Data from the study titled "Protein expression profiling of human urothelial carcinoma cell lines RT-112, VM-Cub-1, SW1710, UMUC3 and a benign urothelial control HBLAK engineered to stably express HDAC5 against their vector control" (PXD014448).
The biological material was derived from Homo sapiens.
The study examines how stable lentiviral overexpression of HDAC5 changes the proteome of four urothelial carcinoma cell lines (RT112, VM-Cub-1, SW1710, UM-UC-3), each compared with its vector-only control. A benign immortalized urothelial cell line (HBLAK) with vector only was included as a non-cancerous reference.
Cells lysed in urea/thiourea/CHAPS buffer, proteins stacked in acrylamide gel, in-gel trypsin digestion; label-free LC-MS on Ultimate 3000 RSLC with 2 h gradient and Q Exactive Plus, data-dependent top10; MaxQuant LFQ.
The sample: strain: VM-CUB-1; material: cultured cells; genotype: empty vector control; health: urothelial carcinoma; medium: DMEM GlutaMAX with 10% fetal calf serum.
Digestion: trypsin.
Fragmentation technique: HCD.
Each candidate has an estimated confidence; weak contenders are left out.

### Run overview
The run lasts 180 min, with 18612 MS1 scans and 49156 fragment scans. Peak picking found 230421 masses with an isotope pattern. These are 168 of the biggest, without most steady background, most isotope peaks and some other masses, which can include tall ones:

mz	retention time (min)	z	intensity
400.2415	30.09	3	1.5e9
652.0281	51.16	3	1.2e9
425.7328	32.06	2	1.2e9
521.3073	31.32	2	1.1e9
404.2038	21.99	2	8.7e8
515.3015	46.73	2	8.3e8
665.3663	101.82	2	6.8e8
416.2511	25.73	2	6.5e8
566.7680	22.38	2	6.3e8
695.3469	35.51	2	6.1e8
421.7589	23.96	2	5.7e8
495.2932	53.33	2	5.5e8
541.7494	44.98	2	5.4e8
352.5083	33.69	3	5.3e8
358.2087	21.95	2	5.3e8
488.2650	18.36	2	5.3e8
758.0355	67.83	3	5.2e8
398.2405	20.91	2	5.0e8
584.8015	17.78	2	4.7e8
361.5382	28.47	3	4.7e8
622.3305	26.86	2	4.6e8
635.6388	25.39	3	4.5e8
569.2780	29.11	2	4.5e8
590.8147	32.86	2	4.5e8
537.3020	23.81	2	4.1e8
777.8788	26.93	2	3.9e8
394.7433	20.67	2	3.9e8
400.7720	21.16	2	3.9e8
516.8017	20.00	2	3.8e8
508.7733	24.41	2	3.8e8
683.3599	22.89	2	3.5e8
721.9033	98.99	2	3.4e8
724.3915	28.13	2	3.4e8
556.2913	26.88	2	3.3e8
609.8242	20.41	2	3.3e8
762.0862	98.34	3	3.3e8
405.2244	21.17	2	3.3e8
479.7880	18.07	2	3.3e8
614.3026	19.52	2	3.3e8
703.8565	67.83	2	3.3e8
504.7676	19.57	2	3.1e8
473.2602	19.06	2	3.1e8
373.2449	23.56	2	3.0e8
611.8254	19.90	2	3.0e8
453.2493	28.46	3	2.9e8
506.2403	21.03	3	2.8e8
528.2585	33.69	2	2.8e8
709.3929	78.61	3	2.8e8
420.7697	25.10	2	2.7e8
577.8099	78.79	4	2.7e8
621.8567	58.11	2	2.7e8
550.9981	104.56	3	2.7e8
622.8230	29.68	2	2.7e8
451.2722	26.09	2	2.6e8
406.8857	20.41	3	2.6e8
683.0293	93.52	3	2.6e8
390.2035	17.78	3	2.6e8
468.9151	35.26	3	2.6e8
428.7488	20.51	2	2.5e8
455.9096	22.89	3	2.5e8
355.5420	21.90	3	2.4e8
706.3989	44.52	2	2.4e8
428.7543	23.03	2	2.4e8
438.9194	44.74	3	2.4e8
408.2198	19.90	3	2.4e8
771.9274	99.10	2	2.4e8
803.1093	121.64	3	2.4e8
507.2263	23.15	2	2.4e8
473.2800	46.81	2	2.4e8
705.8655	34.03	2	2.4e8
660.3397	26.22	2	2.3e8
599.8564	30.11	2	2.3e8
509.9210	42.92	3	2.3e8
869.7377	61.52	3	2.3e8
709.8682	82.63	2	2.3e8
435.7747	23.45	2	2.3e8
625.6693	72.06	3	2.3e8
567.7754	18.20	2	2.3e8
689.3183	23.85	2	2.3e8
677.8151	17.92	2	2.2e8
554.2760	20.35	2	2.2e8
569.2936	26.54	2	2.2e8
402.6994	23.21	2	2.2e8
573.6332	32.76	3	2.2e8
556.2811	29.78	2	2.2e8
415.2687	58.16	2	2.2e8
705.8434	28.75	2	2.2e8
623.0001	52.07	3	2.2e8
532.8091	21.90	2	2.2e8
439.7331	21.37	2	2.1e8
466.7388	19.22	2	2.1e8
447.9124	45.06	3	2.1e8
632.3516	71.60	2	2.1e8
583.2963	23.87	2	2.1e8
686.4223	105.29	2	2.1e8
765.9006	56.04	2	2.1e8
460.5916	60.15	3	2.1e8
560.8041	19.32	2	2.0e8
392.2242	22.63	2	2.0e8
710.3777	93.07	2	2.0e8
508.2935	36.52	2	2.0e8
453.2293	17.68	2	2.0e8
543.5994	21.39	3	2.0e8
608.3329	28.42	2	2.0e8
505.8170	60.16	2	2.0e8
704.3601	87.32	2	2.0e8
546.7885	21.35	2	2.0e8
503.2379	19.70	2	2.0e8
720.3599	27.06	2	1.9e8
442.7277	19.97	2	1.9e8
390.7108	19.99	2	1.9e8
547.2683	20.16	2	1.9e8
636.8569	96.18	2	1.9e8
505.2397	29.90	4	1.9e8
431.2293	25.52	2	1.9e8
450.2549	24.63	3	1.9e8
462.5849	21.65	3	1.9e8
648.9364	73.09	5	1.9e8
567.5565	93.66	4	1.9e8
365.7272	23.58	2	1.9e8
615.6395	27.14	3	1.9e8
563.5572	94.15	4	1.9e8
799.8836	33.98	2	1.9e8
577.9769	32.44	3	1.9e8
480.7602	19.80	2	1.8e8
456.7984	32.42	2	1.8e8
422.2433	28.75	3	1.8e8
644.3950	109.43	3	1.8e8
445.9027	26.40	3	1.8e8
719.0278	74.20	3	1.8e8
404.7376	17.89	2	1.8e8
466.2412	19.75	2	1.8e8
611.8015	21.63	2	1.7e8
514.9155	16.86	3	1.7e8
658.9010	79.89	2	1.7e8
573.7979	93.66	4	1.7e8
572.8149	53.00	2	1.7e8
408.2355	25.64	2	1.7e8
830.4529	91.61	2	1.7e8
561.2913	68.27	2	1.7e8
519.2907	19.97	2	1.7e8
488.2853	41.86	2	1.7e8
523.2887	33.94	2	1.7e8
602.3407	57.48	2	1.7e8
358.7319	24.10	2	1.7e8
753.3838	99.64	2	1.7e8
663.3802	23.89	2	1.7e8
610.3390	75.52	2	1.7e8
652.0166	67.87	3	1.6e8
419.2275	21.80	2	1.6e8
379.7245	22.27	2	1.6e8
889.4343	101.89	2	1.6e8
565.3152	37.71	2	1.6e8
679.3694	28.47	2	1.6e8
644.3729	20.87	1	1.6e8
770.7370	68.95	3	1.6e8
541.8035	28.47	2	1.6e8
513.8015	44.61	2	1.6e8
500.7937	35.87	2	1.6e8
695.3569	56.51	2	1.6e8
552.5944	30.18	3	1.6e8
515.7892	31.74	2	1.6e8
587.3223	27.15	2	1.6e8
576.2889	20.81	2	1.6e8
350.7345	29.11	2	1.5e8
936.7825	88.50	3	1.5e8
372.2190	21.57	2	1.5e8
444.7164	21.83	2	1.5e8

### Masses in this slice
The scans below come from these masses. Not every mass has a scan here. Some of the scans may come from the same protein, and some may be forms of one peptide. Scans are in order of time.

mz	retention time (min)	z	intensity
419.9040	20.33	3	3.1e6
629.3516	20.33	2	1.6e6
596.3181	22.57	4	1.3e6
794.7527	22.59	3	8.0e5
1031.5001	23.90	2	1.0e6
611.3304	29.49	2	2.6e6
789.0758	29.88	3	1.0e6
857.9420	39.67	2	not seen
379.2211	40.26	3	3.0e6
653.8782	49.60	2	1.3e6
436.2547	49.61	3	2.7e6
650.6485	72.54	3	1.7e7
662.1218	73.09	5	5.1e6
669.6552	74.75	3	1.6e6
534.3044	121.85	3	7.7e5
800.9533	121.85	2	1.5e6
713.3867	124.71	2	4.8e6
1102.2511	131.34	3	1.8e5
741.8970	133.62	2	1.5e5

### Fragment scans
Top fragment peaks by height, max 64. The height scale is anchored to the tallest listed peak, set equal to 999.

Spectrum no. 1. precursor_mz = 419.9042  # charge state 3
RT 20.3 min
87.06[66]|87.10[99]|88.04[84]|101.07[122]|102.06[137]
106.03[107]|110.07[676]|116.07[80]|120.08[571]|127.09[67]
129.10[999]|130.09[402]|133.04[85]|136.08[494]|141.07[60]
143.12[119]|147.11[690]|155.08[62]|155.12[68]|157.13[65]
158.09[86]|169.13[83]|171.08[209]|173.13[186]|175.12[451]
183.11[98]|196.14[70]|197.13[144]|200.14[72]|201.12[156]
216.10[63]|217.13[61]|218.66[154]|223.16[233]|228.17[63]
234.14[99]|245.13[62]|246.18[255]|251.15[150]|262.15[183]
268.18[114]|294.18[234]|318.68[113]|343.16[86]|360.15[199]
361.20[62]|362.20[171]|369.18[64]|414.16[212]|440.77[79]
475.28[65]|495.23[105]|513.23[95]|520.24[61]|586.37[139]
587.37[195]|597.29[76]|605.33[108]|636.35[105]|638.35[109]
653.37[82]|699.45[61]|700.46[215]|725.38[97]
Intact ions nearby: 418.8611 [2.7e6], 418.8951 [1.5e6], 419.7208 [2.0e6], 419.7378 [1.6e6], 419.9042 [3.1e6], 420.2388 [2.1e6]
Marked peaks:
* 147.11 = y(1)+ +K
* 246.18 = y(2)+ +V
* 605.33 = y(5)+ +PFD
* 653.37 = b(6)+
* 129.10 = y(1)-H2O+
* 130.09 = y(1)-NH3+
* 228.17 = y(2)-H2O+
* 268.18 = b(2)-NH3+
* 636.35 = b(6)-NH3+
* 318.68 = b(6)-NH3++
* 360.15 = int. DPF
* 369.18 = int. PVGD
* 88.04 = D immonium
* 120.08 = F immonium
What it could be: {"KRPVGDPFDVK": "90%"}
Protein: Retinaldehyde dehydrogenase 3 (ALDH1A3, P47895)

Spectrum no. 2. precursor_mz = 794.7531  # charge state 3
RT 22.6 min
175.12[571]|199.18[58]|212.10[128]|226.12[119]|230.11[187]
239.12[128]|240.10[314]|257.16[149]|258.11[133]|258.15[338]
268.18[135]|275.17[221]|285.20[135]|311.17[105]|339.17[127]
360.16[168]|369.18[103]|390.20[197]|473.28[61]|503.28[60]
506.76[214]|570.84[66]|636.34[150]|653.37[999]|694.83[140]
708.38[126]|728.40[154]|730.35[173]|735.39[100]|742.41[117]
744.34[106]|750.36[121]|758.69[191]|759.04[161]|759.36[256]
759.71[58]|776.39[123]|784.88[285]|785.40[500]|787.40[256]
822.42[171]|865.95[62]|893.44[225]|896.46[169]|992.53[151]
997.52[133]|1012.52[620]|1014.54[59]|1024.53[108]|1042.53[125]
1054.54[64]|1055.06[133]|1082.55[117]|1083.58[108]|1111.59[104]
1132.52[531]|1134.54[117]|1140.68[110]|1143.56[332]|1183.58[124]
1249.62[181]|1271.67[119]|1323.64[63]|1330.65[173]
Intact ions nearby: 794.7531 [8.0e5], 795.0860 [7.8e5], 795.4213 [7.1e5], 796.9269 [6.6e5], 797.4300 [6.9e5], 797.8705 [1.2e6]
Marked peaks:
* 275.17 = y(2)+ +QK
* 390.20 = y(3)+ +D
* 503.28 = y(4)+ +I
* 728.40 = y(6)+ +PQ
* 1042.53 = y(9)+ +EQG
* 1143.56 = y(10)+ +T
* 1271.67 = y(11)+ +K
* 636.34 = y(11)++
* 285.20 = b(2)+ +KR
* 653.37 = b(6)+
* 1012.52 = b(9)+ +PFD
* 506.76 = b(9)++
* 1111.59 = b(10)+ +V
* 735.39 = b(13)++ +KTE
* 1054.54 = b(19)++
* 257.16 = y(2)-H2O+
* 258.15 = y(2)-NH3+
* 896.46 = y(8)-NH3+
* 1024.53 = y(9)-H2O+
* 268.18 = b(2)-NH3+
* 360.16 = int. DPF
* 369.18 = int. PVGD
What it could be: {"KRPVGDPFDVKTEQGPQIDQK": "99%"}
Protein: Retinaldehyde dehydrogenase 3 (ALDH1A3, P47895)

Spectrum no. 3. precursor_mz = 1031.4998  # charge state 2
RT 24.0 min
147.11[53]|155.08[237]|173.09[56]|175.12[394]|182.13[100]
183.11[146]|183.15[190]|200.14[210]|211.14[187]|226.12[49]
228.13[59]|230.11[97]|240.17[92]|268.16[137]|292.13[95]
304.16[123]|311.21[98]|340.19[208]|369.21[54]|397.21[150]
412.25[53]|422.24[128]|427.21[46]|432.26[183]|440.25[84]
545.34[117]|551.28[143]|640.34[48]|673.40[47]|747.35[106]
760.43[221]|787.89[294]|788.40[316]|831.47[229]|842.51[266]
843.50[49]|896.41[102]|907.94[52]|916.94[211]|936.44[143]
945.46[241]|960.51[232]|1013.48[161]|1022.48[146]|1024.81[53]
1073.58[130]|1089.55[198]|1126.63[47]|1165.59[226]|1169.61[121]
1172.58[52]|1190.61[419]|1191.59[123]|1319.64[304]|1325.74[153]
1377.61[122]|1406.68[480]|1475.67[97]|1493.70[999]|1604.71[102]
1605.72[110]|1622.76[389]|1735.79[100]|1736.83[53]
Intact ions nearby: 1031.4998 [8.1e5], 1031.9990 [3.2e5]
Marked peaks:
* 175.12 = y(1)+ +R
* 304.16 = y(2)+ +E
* 432.26 = y(3)+ +K
* 545.34 = y(4)+ +L
* 673.40 = y(5)+ +Q
* 760.43 = y(6)+ +S
* 831.47 = y(7)+ +A
* 960.51 = y(8)+ +E
* 1089.55 = y(9)+ +E
* 1190.61 = y(10)+ +T
* 1319.64 = y(11)+ +E
* 1406.68 = y(12)+ +S
* 1493.70 = y(13)+ +S
* 747.35 = y(13)++
* 1622.76 = y(14)+ +E
* 916.94 = y(16)++ +PL
* 945.46 = y(17)++ +G
* 173.09 = b(2)+ +TA
* 230.11 = b(3)+ +G
* 440.25 = b(5)+ +PL
* 1172.58 = y(10)-H2O+
* 1475.67 = y(13)-H2O+
* 1604.71 = y(14)-H2O+
* 1605.72 = y(14)-NH3+
* 907.94 = y(16)-H2O++
* 936.44 = y(17)-H2O++
* 155.08 = b(2)-H2O+
* 422.24 = b(5)-H2O+
* 551.28 = b(6)-H2O+
* 412.25 = a(5)+
* 1022.48 = p-H2O++
* 183.15 = int. PL-CO
* 211.14 = int. PL
* 226.12 = int. AGP
* 268.16 = int. GPL
* 340.19 = int. PLE
* 397.21 = int. GPLE
What it could be: {"TAGPLESSETEEASQLKER": "99%"}
Protein: Ribosome-binding protein 1 (RRBP1, Q9P2E9)

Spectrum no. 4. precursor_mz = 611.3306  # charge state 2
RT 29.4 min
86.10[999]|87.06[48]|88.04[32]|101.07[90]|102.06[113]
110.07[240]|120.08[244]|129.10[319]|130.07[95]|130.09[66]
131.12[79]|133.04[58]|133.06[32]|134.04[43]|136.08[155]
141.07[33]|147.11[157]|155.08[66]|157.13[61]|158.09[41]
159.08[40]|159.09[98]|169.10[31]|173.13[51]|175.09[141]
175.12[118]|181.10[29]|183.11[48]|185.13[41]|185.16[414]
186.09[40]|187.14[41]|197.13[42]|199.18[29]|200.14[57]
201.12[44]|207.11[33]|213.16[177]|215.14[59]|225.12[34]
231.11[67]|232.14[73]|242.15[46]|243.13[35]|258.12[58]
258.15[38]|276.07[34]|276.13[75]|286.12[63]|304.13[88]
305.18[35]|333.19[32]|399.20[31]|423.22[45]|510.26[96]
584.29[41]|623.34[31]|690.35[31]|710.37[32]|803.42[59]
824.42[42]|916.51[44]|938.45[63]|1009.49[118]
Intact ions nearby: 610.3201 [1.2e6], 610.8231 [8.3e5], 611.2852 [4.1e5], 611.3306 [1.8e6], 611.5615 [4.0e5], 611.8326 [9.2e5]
Marked peaks:
* 147.11 = y(1)+ +K
* 423.22 = y(3)+ +FE
* 510.26 = y(4)+ +S
* 623.34 = y(5)+ +L
* 710.37 = y(6)+ +S
* 824.42 = y(7)+ +N
* 938.45 = y(8)+ +N
* 1009.49 = y(9)+ +A
* 213.16 = b(2)+ +VL
* 129.10 = y(1)-H2O+
* 130.09 = y(1)-NH3+
* 258.15 = y(2)-H2O+
* 185.16 = a(2)+
* 157.13 = int. LA-CO
* 158.09 = int. AN-CO
* 173.13 = int. SL-CO
* 183.11 = int. SL-H2O
* 185.13 = int. LA
* 186.09 = int. AN
* 201.12 = int. SL
* 86.10 = L/I immonium
* 87.06 = N immonium
* 102.06 = E immonium
* 120.08 = F immonium
What it could be: {"VLANNSLSFEK": "99%"}
Protein: Signal recognition particle subunit SRP72 (SRP72, O76094)

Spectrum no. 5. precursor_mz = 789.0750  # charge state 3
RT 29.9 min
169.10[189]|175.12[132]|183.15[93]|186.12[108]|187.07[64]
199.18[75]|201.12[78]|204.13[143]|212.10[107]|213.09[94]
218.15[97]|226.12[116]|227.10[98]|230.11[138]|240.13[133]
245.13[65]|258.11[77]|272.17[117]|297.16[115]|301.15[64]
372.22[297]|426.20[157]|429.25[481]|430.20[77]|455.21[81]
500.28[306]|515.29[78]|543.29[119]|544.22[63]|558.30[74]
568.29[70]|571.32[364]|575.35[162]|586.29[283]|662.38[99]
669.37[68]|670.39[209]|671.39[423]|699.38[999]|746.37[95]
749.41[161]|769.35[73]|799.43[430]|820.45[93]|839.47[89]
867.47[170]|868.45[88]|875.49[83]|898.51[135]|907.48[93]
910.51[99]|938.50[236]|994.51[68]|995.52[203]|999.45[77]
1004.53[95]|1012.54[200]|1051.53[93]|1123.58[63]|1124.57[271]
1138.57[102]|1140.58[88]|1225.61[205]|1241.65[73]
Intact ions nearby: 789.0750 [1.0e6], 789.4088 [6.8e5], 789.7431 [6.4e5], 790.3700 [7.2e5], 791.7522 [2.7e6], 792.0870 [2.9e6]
Marked peaks:
* 204.13 = y(2)+ +GK
* 372.22 = y(4)+ +PA
* 429.25 = y(5)+ +G
* 500.28 = y(6)+ +A
* 571.32 = y(7)+ +A
* 670.39 = y(8)+ +V
* 799.43 = y(9)+ +E
* 898.51 = y(10)+ +V
* 1012.54 = y(11)+ +N
* 1140.58 = y(12)+ +Q
* 1241.65 = y(13)+ +T
* 586.29 = b(5)+
* 699.38 = b(6)+ +I
* 867.47 = b(8)+ +PA
* 938.50 = b(9)+ +A
* 995.52 = b(10)+ +G
* 1124.57 = b(11)+ +E
* 1225.61 = b(12)+ +T
* 186.12 = y(2)-H2O+
* 1123.58 = y(12)-NH3+
* 568.29 = b(5)-H2O+
* 558.30 = a(5)+
* 671.39 = a(6)+
* 839.47 = a(8)+
* 910.51 = a(9)+
* 169.10 = int. PA
* 187.07 = int. GE
* 201.12 = int. SI
* 226.12 = int. AGP
* 240.13 = int. PAA
* 258.11 = int. AGE
* 297.16 = int. PAAG
* 426.20 = int. PAAGE
What it could be: {"RVENSIPAAGETQNVEVAAGPAGK": "99%"}
Protein: Spliceosome associated factor 3, U4/U6 recycling protein (SART3, Q15020)
Further peaks fit a co-eluting peptide: ASASGSGAQVGGPISSGSSASSVTVTR, 3+, precursor 789.05. Ions: y(1)+ 175.12, b(3)+ 230.11, y(5)+ 575.35, y(6)+ 662.38, y(7)+ 749.41, y(8)+ 820.45, y(9)+ 907.48, y(10)+ 994.51, y(11)+ 1051.53, y(12)+ 1138.57

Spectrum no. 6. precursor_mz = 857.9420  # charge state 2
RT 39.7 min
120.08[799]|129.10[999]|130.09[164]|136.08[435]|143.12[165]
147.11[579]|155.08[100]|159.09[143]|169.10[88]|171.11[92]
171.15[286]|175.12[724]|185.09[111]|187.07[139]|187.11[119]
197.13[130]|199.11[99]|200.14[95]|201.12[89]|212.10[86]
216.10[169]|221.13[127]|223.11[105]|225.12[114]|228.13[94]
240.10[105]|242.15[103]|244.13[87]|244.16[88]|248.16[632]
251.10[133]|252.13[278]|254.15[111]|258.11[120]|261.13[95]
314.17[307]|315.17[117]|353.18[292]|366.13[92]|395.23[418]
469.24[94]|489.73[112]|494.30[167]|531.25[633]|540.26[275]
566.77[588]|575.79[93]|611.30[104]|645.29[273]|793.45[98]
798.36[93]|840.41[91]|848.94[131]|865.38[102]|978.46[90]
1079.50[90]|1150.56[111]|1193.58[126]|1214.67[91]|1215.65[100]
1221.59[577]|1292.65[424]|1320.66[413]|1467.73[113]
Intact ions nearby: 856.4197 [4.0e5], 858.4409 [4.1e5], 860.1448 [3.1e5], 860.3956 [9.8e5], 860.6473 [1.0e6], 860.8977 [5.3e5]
Marked peaks:
* 147.11 = y(1)+ +K
* 248.16 = y(2)+ +T
* 395.23 = y(3)+ +F
* 494.30 = y(4)+ +V
* 645.29 = b(6)+
* 865.38 = b(8)+ +YG
* 978.46 = b(9)+ +L
* 489.73 = b(9)++
* 1079.50 = b(10)+ +T
* 540.26 = b(10)++
* 1221.59 = b(12)+ +AA
* 611.30 = b(12)++
* 1320.66 = b(13)+ +V
* 1467.73 = b(14)+ +F
* 129.10 = y(1)-H2O+
* 130.09 = y(1)-NH3+
* 531.25 = b(10)-H2O++
* 566.77 = b(11)-H2O++
* 1292.65 = a(13)+
* 848.94 = p-H2O++
* 143.12 = int. GL-CO
* 171.11 = int. GL
* 242.15 = int. AAV
* 244.13 = int. TAA
* 120.08 = F immonium
* 136.08 = Y immonium
What it could be: {"RANSTDYGLTAAVFTK": "99%"}
Protein: Retinaldehyde dehydrogenase 3 (ALDH1A3, P47895)

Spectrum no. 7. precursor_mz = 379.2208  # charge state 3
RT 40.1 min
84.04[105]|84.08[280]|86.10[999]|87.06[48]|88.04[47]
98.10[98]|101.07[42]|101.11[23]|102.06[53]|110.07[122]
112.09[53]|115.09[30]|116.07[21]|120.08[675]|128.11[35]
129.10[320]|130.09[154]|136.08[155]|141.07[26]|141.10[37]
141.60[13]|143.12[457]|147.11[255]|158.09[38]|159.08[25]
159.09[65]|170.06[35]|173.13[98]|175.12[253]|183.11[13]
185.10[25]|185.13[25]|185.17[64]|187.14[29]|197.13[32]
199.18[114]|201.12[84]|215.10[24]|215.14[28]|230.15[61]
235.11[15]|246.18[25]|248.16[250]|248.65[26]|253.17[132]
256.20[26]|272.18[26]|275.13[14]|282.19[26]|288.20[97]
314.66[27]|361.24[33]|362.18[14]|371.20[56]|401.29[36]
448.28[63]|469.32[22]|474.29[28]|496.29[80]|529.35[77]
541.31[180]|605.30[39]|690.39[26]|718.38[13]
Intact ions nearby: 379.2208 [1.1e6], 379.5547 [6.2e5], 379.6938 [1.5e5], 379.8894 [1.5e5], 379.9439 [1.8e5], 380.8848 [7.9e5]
Marked peaks:
* 147.11 = y(1)+ +K
* 248.16 = y(2)+ +T
* 361.24 = y(3)+ +I
* 448.28 = y(4)+ +S
* 541.31 = b(4)+
* 129.10 = y(1)-H2O+
* 130.09 = y(1)-NH3+
* 230.15 = y(2)-H2O+
* 116.07 = y(2)-NH3++
* 143.12 = a(1)+
* 173.13 = int. SI-CO
* 183.11 = int. SI-H2O
* 187.14 = int. IT-CO
* 197.13 = int. IT-H2O
* 201.12 = int. SI
* 215.10 = int. VD
* 215.14 = int. IT
* 235.11 = int. FS
* 371.20 = int. RVD
* 84.08 = K-NH3 immonium
* 86.10 = L/I immonium
* 88.04 = D immonium
* 101.11 = K immonium
* 112.09 = R-NH3 immonium
* 120.08 = F immonium
What it could be: {"[Carbamidomethyl]-IRVDFSITK": "45%", "IRVD[Carbamidomethyl]FSITK": "5%"}
The fragments leave the site open.
Protein: Transformer-2 protein homolog beta (TRA2B, P62995), if the peptide is right

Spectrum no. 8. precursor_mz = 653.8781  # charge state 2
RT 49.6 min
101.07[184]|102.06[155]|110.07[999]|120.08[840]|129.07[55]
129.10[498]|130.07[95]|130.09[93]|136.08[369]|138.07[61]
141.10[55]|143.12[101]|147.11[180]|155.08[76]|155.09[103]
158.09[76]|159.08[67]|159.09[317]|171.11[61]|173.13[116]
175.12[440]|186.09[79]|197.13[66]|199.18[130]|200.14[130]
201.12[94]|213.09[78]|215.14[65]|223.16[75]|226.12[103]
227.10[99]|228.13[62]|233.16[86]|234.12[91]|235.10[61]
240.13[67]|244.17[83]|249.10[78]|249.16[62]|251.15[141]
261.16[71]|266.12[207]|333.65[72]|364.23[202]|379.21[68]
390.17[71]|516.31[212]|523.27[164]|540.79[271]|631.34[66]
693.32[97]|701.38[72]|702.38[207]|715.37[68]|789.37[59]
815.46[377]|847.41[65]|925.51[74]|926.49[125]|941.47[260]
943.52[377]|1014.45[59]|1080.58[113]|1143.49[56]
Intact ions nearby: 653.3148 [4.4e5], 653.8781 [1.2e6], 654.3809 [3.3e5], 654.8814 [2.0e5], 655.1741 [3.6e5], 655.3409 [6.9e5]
Marked peaks:
* 175.12 = y(1)+ +R
* 516.31 = y(4)+ +LVE
* 631.34 = y(5)+ +D
* 702.38 = y(6)+ +A
* 815.46 = y(7)+ +L
* 943.52 = y(8)+ +Q
* 1080.58 = y(9)+ +H
* 540.79 = y(9)++
* 364.23 = b(3)+ +LLH
* 158.09 = y(1)-NH3+
* 925.51 = y(8)-H2O+
* 926.49 = y(8)-NH3+
* 199.18 = a(2)+
* 379.21 = int. LHQ
* 101.07 = Q immonium
* 102.06 = E immonium
* 110.07 = H immonium
What it could be: {"LLHQLADLVER": "99%"}
Protein: Retinaldehyde dehydrogenase 3 (ALDH1A3, P47895)

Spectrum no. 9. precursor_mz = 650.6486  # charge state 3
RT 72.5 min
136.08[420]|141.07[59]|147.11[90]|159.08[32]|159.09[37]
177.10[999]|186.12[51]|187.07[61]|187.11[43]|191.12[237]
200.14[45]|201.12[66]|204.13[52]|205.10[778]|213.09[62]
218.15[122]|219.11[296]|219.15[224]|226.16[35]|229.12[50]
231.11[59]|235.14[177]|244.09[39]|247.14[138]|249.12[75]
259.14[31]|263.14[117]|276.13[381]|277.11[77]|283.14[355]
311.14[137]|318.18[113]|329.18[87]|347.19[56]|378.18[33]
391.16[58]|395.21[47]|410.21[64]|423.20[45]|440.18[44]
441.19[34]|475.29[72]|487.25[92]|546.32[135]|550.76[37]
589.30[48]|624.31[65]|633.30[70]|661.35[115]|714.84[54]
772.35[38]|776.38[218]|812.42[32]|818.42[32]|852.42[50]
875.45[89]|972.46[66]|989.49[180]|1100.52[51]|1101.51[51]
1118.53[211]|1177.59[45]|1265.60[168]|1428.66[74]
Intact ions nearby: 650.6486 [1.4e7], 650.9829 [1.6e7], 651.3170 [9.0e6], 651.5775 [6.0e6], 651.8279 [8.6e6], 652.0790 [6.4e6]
Marked peaks:
* 147.11 = y(1)+ +K
* 218.15 = y(2)+ +A
* 347.19 = y(3)+ +E
* 475.29 = y(4)+ +K
* 546.32 = y(5)+ +A
* 661.35 = y(6)+ +D
* 776.38 = y(7)+ +D
* 875.45 = y(8)+ +V
* 989.49 = y(9)+ +N
* 1118.53 = y(10)+ +E
* 1265.60 = y(11)+ +F
* 633.30 = y(11)++
* 1428.66 = y(12)+ +Y
* 714.84 = y(12)++
* 205.10 = b(2)+ +GF
* 276.13 = b(3)+ +A
* 423.20 = b(4)+ +F
* 200.14 = y(2)-H2O+
* 201.12 = y(2)-NH3+
* 329.18 = y(3)-H2O+
* 972.46 = y(9)-NH3+
* 1100.52 = y(10)-H2O+
* 1101.51 = y(10)-NH3+
* 550.76 = y(10)-H2O++
* 177.10 = a(2)+
* 395.21 = a(4)+
* 159.08 = int. DA-CO
* 187.07 = int. DA
* 191.12 = int. FA-CO
* 219.11 = int. FA
* 219.15 = int. FV-CO
* 235.14 = int. VY-CO
* 244.09 = int. EN
* 247.14 = int. FV
* 263.14 = int. VY
* 283.14 = int. YF-CO
* 311.14 = int. YF
* 318.18 = int. AFV
* 391.16 = int. FEN
* 410.21 = int. FVY
* 440.18 = int. YFE
* 136.08 = Y immonium
What it could be: {"GFAFVYFENVDDAKEAK": "99%"}
Protein: Transformer-2 protein homolog beta (TRA2B, P62995)

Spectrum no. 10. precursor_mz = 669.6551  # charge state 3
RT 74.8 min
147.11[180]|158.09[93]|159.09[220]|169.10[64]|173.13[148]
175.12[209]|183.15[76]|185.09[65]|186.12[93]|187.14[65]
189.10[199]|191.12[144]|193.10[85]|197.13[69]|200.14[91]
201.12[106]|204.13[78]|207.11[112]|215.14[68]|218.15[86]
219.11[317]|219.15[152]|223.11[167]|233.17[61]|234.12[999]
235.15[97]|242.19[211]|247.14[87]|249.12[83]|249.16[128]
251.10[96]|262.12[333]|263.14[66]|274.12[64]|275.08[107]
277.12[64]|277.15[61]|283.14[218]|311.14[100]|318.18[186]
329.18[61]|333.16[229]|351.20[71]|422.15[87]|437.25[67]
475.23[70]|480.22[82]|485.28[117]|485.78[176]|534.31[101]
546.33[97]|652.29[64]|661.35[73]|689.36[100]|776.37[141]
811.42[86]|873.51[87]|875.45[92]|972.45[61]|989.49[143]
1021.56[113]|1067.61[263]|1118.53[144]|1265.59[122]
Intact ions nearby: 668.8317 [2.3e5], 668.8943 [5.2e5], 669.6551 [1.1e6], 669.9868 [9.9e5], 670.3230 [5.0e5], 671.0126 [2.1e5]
Relative to scan 9, the neutral mass is about 57.02 Da heavier. The peaks in common include that scan's y(2)+, y(5)+, y(6)+, y(7)+, y(8)+, y(9)+, y(10)+ and y(11)+. Shifted by that mass: scan 9's b(2)+ to 262.12, b(3)+ to 333.16, b(4)+ to 480.22.
Marked peaks:
* 147.11 = y(1)+ +K
* 218.15 = y(2)+ +A
* 546.33 = y(5)+ +AKE
* 661.35 = y(6)+ +D
* 776.37 = y(7)+ +D
* 875.45 = y(8)+ +V
* 989.49 = y(9)+ +N
* 1118.53 = y(10)+ +E
* 1265.59 = y(11)+ +F
* 262.12 = b(2)+ +[Carbamidomethyl]-GF
* 333.16 = b(3)+ +A
* 480.22 = b(4)+ +F
* 200.14 = y(2)-H2O+
* 201.12 = y(2)-NH3+
* 329.18 = y(3)-H2O+
* 972.45 = y(9)-NH3+
* 234.12 = a(2)+
* 318.18 = int. AFV
What it could be: {"[Carbamidomethyl]-GFAFVYFENVDDAKEAK": "75%"}
Protein: Transformer-2 protein homolog beta (TRA2B, P62995), if the peptide is right

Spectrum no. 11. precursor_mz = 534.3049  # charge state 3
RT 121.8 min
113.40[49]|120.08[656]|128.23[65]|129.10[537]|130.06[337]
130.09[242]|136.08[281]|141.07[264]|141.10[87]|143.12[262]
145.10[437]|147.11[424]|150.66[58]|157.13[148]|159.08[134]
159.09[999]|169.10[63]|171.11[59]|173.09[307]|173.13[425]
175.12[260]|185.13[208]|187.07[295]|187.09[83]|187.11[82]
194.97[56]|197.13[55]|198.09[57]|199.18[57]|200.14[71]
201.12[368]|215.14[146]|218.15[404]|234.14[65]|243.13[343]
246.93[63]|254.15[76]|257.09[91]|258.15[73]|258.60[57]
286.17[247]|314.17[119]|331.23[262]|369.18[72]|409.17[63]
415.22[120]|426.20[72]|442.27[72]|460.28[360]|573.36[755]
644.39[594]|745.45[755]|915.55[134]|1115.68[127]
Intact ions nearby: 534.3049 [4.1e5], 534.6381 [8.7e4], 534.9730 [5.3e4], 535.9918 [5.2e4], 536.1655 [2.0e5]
Marked peaks:
* 147.11 = y(1)+ +K
* 218.15 = y(2)+ +A
* 331.23 = y(3)+ +L
* 460.28 = y(4)+ +E
* 573.36 = y(5)+ +I
* 644.39 = y(6)+ +A
* 745.45 = y(7)+ +T
* 915.55 = y(9)+ +GI
* 187.07 = b(2)+ +AD
* 129.10 = y(1)-H2O+
* 130.09 = y(1)-NH3+
* 200.14 = y(2)-H2O+
* 201.12 = y(2)-NH3+
* 442.27 = y(4)-H2O+
* 159.08 = a(2)+
* 143.12 = int. LG-CO
* 145.10 = int. TA-CO
* 157.13 = int. AI-CO
* 171.11 = int. LG
* 173.09 = int. TA
* 185.13 = int. AI
* 197.13 = int. IT-H2O
* 215.14 = int. IT
* 243.13 = int. IE
* 258.15 = int. SLG
* 286.17 = int. ITA
* 314.17 = int. AIE
* 415.22 = int. TAIE
* 159.09 = W immonium
What it could be: {"ADIWSLGITAIELAK": "99%"}
Protein: Serine/threonine-protein kinase 26 (STK26, Q9P289) (or a close relative)

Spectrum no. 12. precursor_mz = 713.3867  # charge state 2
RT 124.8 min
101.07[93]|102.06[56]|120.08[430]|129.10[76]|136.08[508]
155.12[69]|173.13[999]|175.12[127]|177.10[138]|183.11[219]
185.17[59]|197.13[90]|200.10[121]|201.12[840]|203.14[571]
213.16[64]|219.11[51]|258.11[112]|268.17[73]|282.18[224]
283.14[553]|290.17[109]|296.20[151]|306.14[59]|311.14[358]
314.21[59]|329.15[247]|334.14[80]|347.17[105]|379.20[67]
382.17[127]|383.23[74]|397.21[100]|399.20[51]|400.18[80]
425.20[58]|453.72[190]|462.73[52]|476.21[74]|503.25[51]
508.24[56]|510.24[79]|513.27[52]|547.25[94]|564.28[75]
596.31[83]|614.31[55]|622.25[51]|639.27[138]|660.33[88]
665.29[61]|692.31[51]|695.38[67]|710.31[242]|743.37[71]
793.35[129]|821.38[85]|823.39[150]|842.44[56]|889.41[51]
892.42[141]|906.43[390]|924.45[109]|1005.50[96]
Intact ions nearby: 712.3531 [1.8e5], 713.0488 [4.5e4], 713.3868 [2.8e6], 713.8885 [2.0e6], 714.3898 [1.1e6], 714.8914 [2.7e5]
Marked peaks:
* 203.14 = y(2)+ +LA
* 290.17 = y(3)+ +S
* 311.14 = b(2)+ +YF
* 382.17 = b(3)+ +A
* 510.24 = b(4)+ +Q
* 639.27 = b(5)+ +E
* 710.31 = b(6)+ +A
* 823.39 = b(7)+ +L
* 924.45 = b(8)+ +T
* 622.25 = b(5)-NH3+
* 692.31 = b(6)-H2O+
* 906.43 = b(8)-H2O+
* 1005.50 = b(9)-H2O+
* 283.14 = a(2)+
* 296.20 = int. LTV-H2O
* 314.21 = int. LTV
* 329.15 = int. AQE
* 347.17 = int. FAQ
* 400.18 = int. AQEA
* 476.21 = int. FAQE
* 101.07 = Q immonium
* 102.06 = E immonium
* 120.08 = F immonium
* 136.08 = Y immonium
What it could be: {"YFAQEALTVLSLA": "99%"}
Protein: Serine/threonine-protein phosphatase 2A 65 kDa regulatory subunit A alpha isoform (PPP2R1A, P30153)

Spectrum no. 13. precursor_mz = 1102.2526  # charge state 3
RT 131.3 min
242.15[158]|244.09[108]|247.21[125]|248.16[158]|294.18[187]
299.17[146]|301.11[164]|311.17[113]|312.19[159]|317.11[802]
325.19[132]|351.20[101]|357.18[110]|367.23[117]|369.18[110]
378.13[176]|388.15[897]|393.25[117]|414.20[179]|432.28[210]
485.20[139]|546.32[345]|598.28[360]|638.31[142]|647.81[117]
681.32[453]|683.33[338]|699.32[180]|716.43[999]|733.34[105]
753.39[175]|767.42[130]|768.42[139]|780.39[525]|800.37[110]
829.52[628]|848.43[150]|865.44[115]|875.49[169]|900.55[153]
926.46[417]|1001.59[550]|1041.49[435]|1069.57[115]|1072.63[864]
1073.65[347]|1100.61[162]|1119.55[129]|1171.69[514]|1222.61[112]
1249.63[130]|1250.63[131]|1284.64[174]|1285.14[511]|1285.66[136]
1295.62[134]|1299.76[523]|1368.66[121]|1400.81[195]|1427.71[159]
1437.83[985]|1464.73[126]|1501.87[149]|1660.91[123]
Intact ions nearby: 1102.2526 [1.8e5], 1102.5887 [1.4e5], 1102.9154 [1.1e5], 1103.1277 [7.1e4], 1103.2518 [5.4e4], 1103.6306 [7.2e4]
Marked peaks:
* 248.16 = y(2)+ +TK
* 432.28 = y(4)+ +AL
* 546.32 = y(5)+ +N
* 716.43 = y(7)+ +GL
* 829.52 = y(8)+ +L
* 900.55 = y(9)+ +A
* 1001.59 = y(10)+ +T
* 1072.63 = y(11)+ +A
* 1171.69 = y(12)+ +V
* 1299.76 = y(14)+ +GA
* 1400.81 = y(15)+ +T
* 1501.87 = y(16)+ +T
* 317.11 = b(3)+ +[Carbamidomethyl]-SGD
* 388.15 = b(4)+ +A
* 485.20 = b(5)+ +P
* 598.28 = b(6)+ +L
* 699.32 = b(7)+ +T
* 1041.49 = b(10)+ +VNE
* 681.32 = b(7)-H2O+
* 780.39 = b(8)-H2O+
* 1295.62 = b(13)-NH3+
* 242.15 = int. AVA
* 244.09 = int. NE
* 294.18 = int. PLT-H2O
* 299.17 = int. LNA
* 312.19 = int. PLT
* 357.18 = int. NEL
* 414.20 = int. NELG
What it could be: {"[Carbamidomethyl]-SGDAPLTVNELGTAYVSATTGAVATALGLNALTK": "75%"}
Protein: Sideroflexin-1 (SFXN1, Q9H9B4), if the peptide is right

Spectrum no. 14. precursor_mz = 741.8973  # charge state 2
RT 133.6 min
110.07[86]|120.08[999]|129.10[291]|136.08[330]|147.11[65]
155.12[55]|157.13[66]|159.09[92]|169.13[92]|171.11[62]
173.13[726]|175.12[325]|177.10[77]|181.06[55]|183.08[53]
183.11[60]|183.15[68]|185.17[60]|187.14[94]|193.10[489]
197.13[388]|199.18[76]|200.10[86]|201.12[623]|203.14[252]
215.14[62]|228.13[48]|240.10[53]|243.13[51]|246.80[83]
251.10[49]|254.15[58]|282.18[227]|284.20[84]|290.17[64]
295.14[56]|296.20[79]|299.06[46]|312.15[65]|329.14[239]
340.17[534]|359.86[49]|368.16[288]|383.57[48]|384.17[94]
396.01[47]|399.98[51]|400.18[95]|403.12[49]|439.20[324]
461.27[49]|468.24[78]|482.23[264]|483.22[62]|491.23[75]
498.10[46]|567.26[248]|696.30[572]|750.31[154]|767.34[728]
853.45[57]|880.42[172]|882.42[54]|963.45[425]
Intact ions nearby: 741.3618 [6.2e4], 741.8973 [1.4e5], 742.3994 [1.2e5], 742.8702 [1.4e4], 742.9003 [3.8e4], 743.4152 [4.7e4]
Against scan 12, the neutral mass is about 57.02 Da heavier. Shared peaks include scan 12's y(2)+ and y(3)+. Moved by the same mass: that scan's b(2)+ to 368.16, b(3)+ to 439.20, b(4)+ to 567.26, b(5)+ to 696.30, b(6)+ to 767.34.
Marked peaks:
* 203.14 = y(2)+ +LA
* 290.17 = y(3)+ +S
* 368.16 = b(2)+ +[Carbamidomethyl]-YF
* 439.20 = b(3)+ +A
* 567.26 = b(4)+ +Q
* 696.30 = b(5)+ +E
* 767.34 = b(6)+ +A
* 880.42 = b(7)+ +L
* 750.31 = b(6)-NH3+
* 963.45 = b(8)-H2O+
* 193.10 = a(1)+
* 340.17 = a(2)+
* 173.13 = int. TV-CO
* 183.11 = int. TV-H2O
* 187.14 = int. LT-CO
* 197.13 = int. LT-H2O
* 200.10 = int. AQ
* 201.12 = int. TV
* 215.14 = int. LT
* 329.14 = int. AQE
* 400.18 = int. AQEA
* 120.08 = F immonium
* 136.08 = Y immonium
What it could be: {"[Carbamidomethyl]-YFAQEALTVLSLA": "75%"}
Protein: Serine/threonine-protein phosphatase 2A 65 kDa regulatory subunit A alpha isoform (PPP2R1A, P30153), if the peptide is right

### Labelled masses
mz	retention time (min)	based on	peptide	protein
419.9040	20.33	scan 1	KRPVGDPFDVK	ALDH1A3
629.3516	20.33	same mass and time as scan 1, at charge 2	KRPVGDPFDVK	ALDH1A3
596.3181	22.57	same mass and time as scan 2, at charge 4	KRPVGDPFDVKTEQGPQIDQK	ALDH1A3
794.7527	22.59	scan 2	KRPVGDPFDVKTEQGPQIDQK	ALDH1A3
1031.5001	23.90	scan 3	TAGPLESSETEEASQLKER	RRBP1
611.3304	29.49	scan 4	VLANNSLSFEK	SRP72
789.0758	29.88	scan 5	RVENSIPAAGETQNVEVAAGPAGK	SART3
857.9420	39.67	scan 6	RANSTDYGLTAAVFTK	ALDH1A3
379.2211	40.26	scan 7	[Carbamidomethyl]-IRVDFSITK (only a guess)	TRA2B, if the peptide is right
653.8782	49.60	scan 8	LLHQLADLVER	ALDH1A3
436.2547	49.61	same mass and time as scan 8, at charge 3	LLHQLADLVER	ALDH1A3
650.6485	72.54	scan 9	GFAFVYFENVDDAKEAK	TRA2B
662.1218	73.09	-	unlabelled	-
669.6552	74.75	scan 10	[Carbamidomethyl]-GFAFVYFENVDDAKEAK (uncertain)	TRA2B, if the peptide is right
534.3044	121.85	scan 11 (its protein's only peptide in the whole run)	ADIWSLGITAIELAK	STK26 (or a close relative) (rests on one peptide)
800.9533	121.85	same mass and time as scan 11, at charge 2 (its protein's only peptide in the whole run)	ADIWSLGITAIELAK	STK26 (or a close relative) (rests on one peptide)
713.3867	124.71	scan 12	YFAQEALTVLSLA	PPP2R1A
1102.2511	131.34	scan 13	[Carbamidomethyl]-SGDAPLTVNELGTAYVSATTGAVATALGLNALTK (uncertain)	SFXN1, if the peptide is right
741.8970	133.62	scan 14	[Carbamidomethyl]-YFAQEALTVLSLA (uncertain)	PPP2R1A, if the peptide is right

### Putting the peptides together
- Scans 1, 2, 6 and 8: 4 peptides of Retinaldehyde dehydrogenase 3 (ALDH1A3, P47895). These scans cover residues 99-109, 340-360 and 431-446 of its 512 residues.